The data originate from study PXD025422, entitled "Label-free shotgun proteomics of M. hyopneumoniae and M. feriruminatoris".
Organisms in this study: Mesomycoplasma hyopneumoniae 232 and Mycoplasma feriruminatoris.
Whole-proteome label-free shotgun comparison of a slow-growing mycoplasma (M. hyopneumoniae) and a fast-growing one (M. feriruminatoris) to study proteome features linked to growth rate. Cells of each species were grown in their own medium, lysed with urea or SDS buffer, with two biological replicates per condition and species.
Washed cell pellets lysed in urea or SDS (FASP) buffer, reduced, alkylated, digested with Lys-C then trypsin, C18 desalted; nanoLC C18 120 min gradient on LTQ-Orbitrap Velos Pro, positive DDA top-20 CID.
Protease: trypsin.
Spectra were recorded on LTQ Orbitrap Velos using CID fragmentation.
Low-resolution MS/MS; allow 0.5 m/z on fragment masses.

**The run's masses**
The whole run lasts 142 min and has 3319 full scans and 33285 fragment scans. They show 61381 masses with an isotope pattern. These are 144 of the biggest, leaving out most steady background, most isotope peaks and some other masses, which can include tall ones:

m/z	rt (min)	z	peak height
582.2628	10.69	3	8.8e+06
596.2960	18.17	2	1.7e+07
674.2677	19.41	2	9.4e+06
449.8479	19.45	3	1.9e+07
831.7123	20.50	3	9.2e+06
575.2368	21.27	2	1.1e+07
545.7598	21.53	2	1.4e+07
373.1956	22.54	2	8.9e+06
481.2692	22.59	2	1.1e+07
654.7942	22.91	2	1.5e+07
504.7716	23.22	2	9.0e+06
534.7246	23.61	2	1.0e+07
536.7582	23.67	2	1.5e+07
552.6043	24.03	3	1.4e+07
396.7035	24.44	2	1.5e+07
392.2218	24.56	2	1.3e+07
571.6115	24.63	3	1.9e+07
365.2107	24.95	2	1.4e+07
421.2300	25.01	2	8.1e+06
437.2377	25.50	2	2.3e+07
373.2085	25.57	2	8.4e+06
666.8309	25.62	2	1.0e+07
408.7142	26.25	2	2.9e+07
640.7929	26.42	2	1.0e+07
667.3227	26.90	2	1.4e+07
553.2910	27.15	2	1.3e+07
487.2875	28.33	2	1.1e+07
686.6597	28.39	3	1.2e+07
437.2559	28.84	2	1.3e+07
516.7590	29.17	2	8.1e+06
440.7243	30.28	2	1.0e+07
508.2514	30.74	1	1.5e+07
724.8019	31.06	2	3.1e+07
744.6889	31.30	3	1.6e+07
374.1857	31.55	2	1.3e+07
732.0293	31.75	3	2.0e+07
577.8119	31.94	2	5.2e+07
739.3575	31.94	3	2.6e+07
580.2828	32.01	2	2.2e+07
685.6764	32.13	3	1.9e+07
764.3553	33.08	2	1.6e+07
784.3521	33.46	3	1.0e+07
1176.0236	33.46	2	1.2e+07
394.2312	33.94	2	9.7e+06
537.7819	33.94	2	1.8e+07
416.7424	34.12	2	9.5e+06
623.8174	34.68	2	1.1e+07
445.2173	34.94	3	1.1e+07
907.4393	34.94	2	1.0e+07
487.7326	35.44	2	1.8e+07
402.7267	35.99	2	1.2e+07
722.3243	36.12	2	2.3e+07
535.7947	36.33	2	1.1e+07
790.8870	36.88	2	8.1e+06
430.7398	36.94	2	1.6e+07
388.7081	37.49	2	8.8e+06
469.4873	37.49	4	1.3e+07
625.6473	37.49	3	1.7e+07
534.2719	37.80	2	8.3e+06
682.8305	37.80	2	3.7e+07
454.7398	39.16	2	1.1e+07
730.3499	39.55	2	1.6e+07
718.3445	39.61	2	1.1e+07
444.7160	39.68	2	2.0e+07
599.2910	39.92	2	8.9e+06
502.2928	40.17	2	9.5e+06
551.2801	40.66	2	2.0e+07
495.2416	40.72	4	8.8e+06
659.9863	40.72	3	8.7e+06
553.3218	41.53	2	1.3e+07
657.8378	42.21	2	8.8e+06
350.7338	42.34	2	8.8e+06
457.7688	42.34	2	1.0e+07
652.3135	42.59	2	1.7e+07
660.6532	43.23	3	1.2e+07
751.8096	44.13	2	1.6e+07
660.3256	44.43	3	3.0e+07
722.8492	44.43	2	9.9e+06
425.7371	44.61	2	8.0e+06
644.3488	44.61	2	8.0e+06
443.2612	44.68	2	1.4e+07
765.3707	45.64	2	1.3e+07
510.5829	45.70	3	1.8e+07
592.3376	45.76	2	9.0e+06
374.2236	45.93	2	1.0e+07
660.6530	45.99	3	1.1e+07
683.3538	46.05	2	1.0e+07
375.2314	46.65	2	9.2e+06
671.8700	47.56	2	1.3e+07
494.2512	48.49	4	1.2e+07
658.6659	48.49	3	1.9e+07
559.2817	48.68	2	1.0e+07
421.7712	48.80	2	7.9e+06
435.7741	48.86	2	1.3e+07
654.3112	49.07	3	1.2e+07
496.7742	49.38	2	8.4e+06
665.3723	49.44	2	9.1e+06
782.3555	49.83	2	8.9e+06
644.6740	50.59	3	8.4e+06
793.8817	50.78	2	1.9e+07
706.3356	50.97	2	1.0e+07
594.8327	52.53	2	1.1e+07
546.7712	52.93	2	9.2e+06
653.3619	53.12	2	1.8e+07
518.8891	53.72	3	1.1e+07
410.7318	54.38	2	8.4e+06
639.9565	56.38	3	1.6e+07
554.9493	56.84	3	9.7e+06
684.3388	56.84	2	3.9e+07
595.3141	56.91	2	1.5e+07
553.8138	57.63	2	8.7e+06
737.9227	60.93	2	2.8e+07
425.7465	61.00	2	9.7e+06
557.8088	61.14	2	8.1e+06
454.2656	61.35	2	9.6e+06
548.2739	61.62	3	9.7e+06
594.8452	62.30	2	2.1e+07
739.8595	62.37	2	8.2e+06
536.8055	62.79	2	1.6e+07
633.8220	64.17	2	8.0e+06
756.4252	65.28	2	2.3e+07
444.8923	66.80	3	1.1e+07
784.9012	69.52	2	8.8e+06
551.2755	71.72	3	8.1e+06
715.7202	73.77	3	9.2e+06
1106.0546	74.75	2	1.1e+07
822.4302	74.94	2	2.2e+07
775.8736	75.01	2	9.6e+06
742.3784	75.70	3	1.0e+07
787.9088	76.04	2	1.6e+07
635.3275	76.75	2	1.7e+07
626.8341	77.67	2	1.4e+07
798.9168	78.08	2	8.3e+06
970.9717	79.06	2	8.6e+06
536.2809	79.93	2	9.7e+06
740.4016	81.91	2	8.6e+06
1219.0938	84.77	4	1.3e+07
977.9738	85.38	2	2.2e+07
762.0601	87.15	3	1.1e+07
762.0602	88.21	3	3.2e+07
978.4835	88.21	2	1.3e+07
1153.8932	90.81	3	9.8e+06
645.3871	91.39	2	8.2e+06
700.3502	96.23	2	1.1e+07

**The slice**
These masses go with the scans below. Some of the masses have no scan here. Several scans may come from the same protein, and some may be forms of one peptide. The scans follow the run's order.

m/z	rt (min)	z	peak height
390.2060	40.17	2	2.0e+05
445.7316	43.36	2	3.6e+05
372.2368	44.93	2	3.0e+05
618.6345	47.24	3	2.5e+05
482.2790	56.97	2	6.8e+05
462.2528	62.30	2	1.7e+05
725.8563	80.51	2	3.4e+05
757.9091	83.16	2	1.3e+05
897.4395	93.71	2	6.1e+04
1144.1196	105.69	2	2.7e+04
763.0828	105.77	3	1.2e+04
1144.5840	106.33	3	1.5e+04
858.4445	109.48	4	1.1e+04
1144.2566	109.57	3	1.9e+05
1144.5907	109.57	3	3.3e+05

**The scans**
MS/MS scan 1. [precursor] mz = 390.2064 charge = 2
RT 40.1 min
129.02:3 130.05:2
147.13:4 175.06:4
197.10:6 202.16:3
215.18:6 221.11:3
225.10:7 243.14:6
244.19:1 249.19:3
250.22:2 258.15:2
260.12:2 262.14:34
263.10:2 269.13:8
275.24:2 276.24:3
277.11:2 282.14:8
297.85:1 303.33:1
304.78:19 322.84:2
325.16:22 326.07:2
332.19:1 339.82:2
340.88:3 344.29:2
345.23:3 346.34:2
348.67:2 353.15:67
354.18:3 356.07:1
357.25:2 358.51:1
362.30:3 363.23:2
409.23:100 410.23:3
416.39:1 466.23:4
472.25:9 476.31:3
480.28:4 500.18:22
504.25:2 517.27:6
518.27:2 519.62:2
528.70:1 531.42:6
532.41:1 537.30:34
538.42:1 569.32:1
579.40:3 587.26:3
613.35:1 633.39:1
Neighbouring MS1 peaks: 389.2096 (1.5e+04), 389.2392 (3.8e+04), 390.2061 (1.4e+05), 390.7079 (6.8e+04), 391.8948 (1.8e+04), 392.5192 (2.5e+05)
Peptide: EIGAFSR
Certainty: very strong
What each peak is: 175.06 (y1); 215.18 (a2); 225.10 (b2-H2O); 243.14 (b2); 262.14 (y2); 269.13 (y5 2+); 282.14 (b3-H2O); 353.15 (b4-H2O); 354.18 (b4-H2O 13C); 409.23 (y3); 410.23 (y3 13C); 480.28 (y4); 500.18 (b5-H2O); 537.30 (y5); 538.42 (y5 13C); 587.26 (b6-H2O)

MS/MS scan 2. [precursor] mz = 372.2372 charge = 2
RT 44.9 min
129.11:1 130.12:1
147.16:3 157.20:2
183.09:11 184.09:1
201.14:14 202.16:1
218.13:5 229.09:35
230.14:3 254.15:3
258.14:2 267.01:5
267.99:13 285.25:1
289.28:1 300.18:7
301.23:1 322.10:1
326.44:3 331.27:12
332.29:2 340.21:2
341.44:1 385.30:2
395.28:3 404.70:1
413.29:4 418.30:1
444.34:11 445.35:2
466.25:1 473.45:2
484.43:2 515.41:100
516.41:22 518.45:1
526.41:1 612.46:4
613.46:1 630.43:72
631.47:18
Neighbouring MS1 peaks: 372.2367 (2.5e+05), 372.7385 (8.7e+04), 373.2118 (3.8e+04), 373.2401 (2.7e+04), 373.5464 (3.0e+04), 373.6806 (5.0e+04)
Peptide: IDALLAK
Certainty: very strong
What each peak is: 147.16 (y1); 201.14 (a2 or y2-NH3); 218.13 (y2); 229.09 (b2); 300.18 (b3); 331.27 (y3); 395.28 (b4-H2O); 413.29 (b4); 444.34 (y4); 445.35 (y4 13C); 515.41 (y5); 516.41 (y5 13C); 612.46 (y6-H2O); 630.43 (y6); 631.47 (y6 13C)

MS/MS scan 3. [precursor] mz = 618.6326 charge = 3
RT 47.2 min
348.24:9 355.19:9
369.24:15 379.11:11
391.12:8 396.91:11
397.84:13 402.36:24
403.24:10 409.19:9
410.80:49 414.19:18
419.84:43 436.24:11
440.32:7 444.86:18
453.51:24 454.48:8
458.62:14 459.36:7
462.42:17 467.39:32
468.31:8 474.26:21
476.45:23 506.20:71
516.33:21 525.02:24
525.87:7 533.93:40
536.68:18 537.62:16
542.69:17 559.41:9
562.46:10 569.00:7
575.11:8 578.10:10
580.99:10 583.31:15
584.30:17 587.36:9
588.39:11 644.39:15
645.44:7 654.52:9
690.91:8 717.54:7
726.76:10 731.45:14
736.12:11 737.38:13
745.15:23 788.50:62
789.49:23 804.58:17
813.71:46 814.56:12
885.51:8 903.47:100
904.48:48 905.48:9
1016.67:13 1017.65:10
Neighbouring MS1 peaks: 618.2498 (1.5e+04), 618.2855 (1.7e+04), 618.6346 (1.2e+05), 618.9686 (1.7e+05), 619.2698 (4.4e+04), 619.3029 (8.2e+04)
Peptide: NNHYAHTIN(+0.98)GSGLAIDR
Certainty: very strong
What each peak is: 348.24 (b3-H2O); 419.84 (b7 2+); 467.39 (b8-H2O 2+); 474.26 (y4); 476.45 (b8 2+); 533.93 (b9 2+); 559.41 (y11 2+); 562.46 (b10 2+); 587.36 (y5); 644.39 (y6); 645.44 (y6 13C); 690.91 (b13 2+); 717.54 (b14-H2O 2+); 731.45 (y7); 737.38 (b6); 745.15 (y14 2+); 788.50 (y8); 789.49 (y8 13C); 813.71 (y15 2+); 885.51 (y9-H2O); 903.47 (y9); 904.48 (y9 13C); 1016.67 (y10); 1017.65 (y10 13C)

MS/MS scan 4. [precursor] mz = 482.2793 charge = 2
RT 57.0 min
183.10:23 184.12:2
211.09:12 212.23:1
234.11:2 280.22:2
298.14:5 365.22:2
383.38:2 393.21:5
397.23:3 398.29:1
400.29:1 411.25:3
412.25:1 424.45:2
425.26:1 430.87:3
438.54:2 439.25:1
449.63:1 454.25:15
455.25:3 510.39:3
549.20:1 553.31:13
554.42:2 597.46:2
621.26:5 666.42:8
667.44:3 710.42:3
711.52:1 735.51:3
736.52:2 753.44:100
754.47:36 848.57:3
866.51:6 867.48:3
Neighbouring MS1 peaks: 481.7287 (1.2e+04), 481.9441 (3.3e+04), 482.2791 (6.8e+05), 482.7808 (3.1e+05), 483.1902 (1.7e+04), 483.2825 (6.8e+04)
Peptide: PISLVGYSK
Certainty: very strong
What each peak is: 183.10 (a2); 211.09 (b2); 234.11 (y2); 280.22 (b3-H2O); 298.14 (b3); 393.21 (b4-H2O); 397.23 (y3); 411.25 (b4); 412.25 (b4 13C); 454.25 (y4); 455.25 (y4 13C); 510.39 (b5); 553.31 (y5); 554.42 (y5 13C); 666.42 (y6); 667.44 (y6 13C); 735.51 (y7-H2O); 753.44 (y7); 754.47 (y7 13C); 848.57 (y8-H2O); 866.51 (y8); 867.48 (y8 13C)

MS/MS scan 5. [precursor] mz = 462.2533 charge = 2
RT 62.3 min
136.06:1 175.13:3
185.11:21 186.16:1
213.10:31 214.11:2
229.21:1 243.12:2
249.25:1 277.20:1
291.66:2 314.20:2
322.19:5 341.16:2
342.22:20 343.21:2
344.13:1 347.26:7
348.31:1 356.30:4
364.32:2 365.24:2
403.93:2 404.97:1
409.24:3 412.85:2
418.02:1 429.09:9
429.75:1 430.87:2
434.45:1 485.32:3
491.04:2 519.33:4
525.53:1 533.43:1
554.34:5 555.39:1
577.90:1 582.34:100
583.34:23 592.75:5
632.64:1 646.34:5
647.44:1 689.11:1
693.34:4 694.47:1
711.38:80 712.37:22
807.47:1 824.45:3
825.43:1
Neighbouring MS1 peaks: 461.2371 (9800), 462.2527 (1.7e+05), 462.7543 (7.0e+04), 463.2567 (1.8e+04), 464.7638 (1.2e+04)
Peptide: VLEPYFR
Certainty: very strong
What each peak is: 175.13 (y1); 185.11 (a2); 213.10 (b2); 322.19 (y2); 342.22 (b3); 347.26 (y5-H2O 2+); 356.30 (y5 2+); 412.85 (y6 2+); 485.32 (y3); 582.34 (y4); 583.34 (y4 13C); 693.34 (y5-H2O); 694.47 (y5-H2O 13C); 711.38 (y5); 712.37 (y5 13C); 824.45 (y6); 825.43 (y6 13C)

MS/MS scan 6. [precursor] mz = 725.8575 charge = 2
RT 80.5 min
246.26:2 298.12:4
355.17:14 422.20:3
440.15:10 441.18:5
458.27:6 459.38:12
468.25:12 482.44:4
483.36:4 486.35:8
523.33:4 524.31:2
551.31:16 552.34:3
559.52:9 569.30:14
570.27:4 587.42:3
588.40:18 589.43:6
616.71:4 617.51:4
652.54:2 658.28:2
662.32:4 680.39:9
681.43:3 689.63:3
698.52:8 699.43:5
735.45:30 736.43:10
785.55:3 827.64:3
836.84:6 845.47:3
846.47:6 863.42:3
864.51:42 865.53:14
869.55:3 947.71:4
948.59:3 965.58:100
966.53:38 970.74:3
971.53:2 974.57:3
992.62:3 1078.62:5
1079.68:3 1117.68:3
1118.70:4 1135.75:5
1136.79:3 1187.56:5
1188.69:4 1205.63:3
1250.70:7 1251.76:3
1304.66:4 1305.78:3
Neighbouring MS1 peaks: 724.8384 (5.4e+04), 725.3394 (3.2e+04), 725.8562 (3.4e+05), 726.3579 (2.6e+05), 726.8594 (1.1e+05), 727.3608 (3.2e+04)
Peptide: EADGLTEFENVVK
Certainty: very strong
What each peak is: 246.26 (y2); 298.12 (b3-H2O); 355.17 (b4-H2O); 458.27 (a5); 459.38 (y4); 468.25 (b5-H2O); 483.36 (y8 2+); 486.35 (b5); 559.52 (y10-H2O 2+); 569.30 (b6-H2O); 570.27 (b6-H2O 13C); 587.42 (b6); 588.40 (y5); 589.43 (y5 13C); 735.45 (y6); 736.43 (y6 13C); 845.47 (b8-H2O); 846.47 (y7-H2O); 863.42 (b8); 864.51 (y7); 865.53 (y7 13C); 965.58 (y8); 966.53 (y8 13C); 974.57 (b9-H2O); 992.62 (b9); 1078.62 (y9); 1079.68 (y9 13C); 1117.68 (y10-H2O); 1118.70 (y10-NH3); 1135.75 (y10); 1136.79 (y10 13C); 1187.56 (b11-H2O); 1205.63 (b11); 1250.70 (y11); 1251.76 (y11 13C)

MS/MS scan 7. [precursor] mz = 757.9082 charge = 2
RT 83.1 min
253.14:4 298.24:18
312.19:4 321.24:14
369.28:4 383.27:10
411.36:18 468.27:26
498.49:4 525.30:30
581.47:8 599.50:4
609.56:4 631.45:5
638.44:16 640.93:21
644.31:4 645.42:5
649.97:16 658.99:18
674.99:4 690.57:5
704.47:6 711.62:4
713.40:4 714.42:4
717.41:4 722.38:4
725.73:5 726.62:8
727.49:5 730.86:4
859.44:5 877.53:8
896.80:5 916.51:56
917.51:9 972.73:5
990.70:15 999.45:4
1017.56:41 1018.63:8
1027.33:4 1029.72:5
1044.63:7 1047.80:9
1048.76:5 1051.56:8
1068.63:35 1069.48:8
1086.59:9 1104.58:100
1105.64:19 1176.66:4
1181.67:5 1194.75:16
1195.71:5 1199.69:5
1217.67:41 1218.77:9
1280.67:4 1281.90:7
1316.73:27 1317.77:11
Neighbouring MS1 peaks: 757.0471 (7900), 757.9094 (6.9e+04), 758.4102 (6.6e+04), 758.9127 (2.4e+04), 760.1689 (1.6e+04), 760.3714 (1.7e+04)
Peptide: VVVLSTYDLGFSSK
Certainty: very strong
What each peak is: 298.24 (b3); 321.24 (y3); 383.27 (a4); 411.36 (b4); 468.27 (y4); 498.49 (b5); 525.30 (y5); 581.47 (b6-H2O); 599.50 (b6); 609.56 (y11 2+); 638.44 (y6); 649.97 (y12-H2O 2+); 658.99 (y12 2+); 859.44 (b8-H2O); 877.53 (b8); 916.51 (y8); 917.51 (y8 13C); 972.73 (b9-H2O); 990.70 (b9); 999.45 (y9-H2O); 1017.56 (y9); 1018.63 (y9 13C); 1029.72 (b10-H2O); 1047.80 (b10); 1048.76 (b10 13C); 1086.59 (y10-H2O); 1104.58 (y10); 1105.64 (y10 13C); 1176.66 (b11-H2O); 1194.75 (b11); 1195.71 (b11 13C); 1199.69 (y11-H2O); 1217.67 (y11); 1218.77 (y11 13C); 1316.73 (y12); 1317.77 (y12 13C)

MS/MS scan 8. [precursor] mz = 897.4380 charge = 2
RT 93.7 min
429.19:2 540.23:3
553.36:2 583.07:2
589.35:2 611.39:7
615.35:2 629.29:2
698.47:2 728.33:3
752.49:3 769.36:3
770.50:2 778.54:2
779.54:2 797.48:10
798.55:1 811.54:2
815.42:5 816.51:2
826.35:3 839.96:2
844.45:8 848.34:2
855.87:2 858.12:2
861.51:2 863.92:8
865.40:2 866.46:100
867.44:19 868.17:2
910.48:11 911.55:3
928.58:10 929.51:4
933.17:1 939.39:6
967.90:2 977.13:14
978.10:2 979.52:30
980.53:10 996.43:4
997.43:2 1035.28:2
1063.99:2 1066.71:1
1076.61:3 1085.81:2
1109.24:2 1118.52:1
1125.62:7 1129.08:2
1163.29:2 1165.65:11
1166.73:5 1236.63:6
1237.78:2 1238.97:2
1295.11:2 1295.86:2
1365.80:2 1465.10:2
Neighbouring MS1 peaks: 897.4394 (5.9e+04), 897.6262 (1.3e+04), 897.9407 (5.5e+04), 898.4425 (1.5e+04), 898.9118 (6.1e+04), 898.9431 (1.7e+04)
Peptide: TVDLEAWLPSENTYR
Certainty: very strong
What each peak is: 540.23 (b5-H2O); 553.36 (y4); 611.39 (b6-H2O); 752.49 (y6-NH3); 769.36 (y6); 770.50 (y6 13C); 797.48 (y13 2+ or b7-H2O); 815.42 (b7); 816.51 (b7 13C); 848.34 (y7-H2O); 866.46 (y7); 867.44 (y7 13C); 910.48 (b8-H2O); 911.55 (b8-H2O 13C); 928.58 (b8); 929.51 (b8 13C); 979.52 (y8); 980.53 (y8 13C); 1165.65 (y9); 1166.73 (y9 13C); 1236.63 (y10); 1237.78 (y10 13C)

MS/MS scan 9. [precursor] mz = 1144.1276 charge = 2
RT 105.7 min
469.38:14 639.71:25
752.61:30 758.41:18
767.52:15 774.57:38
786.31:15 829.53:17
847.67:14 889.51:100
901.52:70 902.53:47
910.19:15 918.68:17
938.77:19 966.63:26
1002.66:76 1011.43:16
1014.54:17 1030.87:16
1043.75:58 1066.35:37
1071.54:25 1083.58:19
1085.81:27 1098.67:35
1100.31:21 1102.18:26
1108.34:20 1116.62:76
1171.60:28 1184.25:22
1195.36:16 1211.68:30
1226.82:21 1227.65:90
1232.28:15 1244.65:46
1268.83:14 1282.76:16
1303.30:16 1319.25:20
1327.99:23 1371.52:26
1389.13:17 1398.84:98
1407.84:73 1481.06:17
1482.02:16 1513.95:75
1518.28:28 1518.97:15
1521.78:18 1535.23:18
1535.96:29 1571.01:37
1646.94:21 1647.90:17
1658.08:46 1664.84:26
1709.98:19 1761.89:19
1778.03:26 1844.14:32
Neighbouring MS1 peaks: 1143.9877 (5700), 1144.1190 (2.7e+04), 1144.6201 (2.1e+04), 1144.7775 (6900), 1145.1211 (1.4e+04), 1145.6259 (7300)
Peptide: LVAILLEQYQNLDGSWTVPK
Certainty: strong
What each peak is: 752.61 (b7); 774.57 (y7); 889.51 (y8); 1002.66 (y9); 1043.75 (b9); 1116.62 (y10); 1226.82 (y11-H2O); 1244.65 (y11); 1268.83 (b11-NH3); 1398.84 (b12); 1407.84 (y12); 1513.95 (b13); 1535.96 (y13); 1571.01 (b14); 1646.94 (y14-H2O); 1658.08 (b15); 1664.84 (y14); 1778.03 (y15); 1844.14 (b16)

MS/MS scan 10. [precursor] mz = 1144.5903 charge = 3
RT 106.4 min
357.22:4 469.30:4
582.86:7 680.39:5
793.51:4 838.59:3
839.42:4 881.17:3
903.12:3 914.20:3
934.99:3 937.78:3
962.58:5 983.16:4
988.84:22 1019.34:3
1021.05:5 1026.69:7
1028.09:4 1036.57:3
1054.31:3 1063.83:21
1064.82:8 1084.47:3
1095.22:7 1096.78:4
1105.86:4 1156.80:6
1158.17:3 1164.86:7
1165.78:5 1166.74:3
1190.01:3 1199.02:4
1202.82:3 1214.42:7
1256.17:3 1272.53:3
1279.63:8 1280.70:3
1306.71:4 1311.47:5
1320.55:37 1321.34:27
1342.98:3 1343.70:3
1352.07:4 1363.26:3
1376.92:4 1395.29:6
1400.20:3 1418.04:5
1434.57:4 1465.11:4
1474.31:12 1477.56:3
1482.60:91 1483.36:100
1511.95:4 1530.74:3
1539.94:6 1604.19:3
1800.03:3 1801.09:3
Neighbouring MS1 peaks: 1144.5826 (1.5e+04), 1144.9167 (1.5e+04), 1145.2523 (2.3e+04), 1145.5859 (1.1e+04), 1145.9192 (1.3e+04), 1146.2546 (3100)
Peptide: ILEIPNLPDDSVPFGTSELDN(+0.98)QVISHWGIPK
Certainty: moderate
Lower-ranked matches: ILEIPNLPDDSVPFGTSELDNQ(+0.98)VISHWGIPK [very weak]
The peaks do not settle the modification site.
What each peak is (first sequence): 357.22 (y3); 469.30 (b4); 582.86 (y10 2+); 680.39 (b6); 793.51 (b7); 988.84 (y27 3+); 1036.57 (y9); 1063.83 (y19 2+); 1156.80 (y21 2+); 1279.63 (y11); 1280.70 (y11 13C); 1306.71 (b12); 1320.55 (y24 2+); 1482.60 (y27 2+)

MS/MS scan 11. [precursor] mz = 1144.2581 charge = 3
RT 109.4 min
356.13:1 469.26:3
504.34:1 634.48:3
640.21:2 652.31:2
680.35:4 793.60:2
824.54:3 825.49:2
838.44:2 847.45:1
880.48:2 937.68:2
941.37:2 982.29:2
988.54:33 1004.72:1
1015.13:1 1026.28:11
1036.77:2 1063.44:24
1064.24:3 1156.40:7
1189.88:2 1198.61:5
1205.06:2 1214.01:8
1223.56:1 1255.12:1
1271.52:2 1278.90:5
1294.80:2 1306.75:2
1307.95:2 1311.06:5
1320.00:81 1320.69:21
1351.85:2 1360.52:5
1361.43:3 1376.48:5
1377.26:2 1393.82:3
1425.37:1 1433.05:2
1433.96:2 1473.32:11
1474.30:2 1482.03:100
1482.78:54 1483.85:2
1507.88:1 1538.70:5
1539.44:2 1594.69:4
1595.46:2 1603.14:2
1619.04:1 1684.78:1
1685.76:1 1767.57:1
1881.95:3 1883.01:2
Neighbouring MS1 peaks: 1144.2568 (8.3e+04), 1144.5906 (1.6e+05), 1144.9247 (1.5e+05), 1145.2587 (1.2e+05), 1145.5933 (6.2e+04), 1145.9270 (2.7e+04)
Peptide: ILEIPNLPDDSVPFGTSELDNQVISHWGIPK
Certainty: very strong
What each peak is: 680.35 (b6); 824.54 (y7); 880.48 (y24 3+); 941.37 (y17 2+); 988.54 (y27 3+ or b9-NH3); 1026.28 (y28 3+); 1063.44 (y19 2+); 1156.40 (y21 2+); 1214.01 (y22 2+); 1271.52 (y23 2+); 1278.90 (y11); 1320.00 (y24 2+); 1376.48 (y25 2+); 1393.82 (y12); 1482.03 (y27 2+); 1538.70 (y28 2+); 1603.14 (y29 2+)

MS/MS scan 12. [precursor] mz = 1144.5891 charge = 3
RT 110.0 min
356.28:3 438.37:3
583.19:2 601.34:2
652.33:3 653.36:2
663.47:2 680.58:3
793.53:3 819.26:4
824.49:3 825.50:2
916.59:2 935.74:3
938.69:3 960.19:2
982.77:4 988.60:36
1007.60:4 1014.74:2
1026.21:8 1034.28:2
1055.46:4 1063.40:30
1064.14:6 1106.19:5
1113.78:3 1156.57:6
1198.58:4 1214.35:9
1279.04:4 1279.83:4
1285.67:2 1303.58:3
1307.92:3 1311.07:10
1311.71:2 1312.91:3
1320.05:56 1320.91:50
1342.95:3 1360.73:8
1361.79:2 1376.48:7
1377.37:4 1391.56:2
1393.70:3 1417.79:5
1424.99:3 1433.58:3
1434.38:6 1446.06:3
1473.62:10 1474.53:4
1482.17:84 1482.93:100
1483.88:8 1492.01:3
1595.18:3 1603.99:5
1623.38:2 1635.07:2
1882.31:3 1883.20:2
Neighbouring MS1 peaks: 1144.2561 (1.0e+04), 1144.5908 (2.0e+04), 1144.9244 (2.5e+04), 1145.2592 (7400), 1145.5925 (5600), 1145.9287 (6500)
Peptide: ILEIPNLPDDSVPFGTSELDN(+0.98)QVISHWGIPK
Certainty: very weak
Lower-ranked matches: ILEIPNLPDDSVPFGTSELDNQ(+0.98)VISHWGIPK [very weak]
The peaks do not settle the modification site.
What each peak is (first sequence): 356.28 (b3); 663.47 (b6-NH3); 680.58 (b6); 793.53 (b7); 824.49 (y7); 988.60 (y27 3+ or b9-NH3); 1063.40 (y19 2+); 1156.57 (y21 2+); 1198.58 (b22 2+); 1214.35 (y22 2+); 1279.83 (y11); 1311.07 (y24-H2O 2+); 1320.05 (y24 2+); 1473.62 (y27-H2O 2+ or y27-NH3 2+); 1482.17 (y27 2+)

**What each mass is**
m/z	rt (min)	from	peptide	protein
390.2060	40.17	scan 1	EIGAFSR	serS
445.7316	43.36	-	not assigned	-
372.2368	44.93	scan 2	IDALLAK	serS
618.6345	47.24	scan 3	NNHYAHTIN(+0.98)GSGLAIDR	serS
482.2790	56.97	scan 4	PISLVGYSK	serS
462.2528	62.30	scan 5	VLEPYFR	serS
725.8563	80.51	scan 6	EADGLTEFENVVK	serS
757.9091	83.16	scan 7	VVVLSTYDLGFSSK	serS
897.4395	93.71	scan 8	TVDLEAWLPSENTYR	serS
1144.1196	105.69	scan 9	LVAILLEQYQNLDGSWTVPK	serS
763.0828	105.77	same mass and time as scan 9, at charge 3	LVAILLEQYQNLDGSWTVPK	serS
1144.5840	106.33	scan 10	ILEIPNLPDDSVPFGTSELDN(+0.98)QVISHWGIPK (site uncertain)	serS
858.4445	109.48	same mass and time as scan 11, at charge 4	ILEIPNLPDDSVPFGTSELDNQVISHWGIPK	serS
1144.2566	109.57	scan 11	ILEIPNLPDDSVPFGTSELDNQVISHWGIPK	serS
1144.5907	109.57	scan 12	ILEIPNLPDDSVPFGTSELDN(+0.98)QVISHWGIPK (only a guess)	serS, if the peptide is right

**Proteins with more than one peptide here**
- Scans 1, 2, 3, 4, 5, 6, 7, 8, 9, 10 and 11: 10 peptides of Serine--tRNA ligase (serS, Q601S3, Mesomycoplasma hyopneumoniae). These scans cover residues 44-50, 57-63, 100-130, 248-256, 289-301, 316-329, 331-345 and 370-413 of its 413 residues. Scan 12 may belong here too.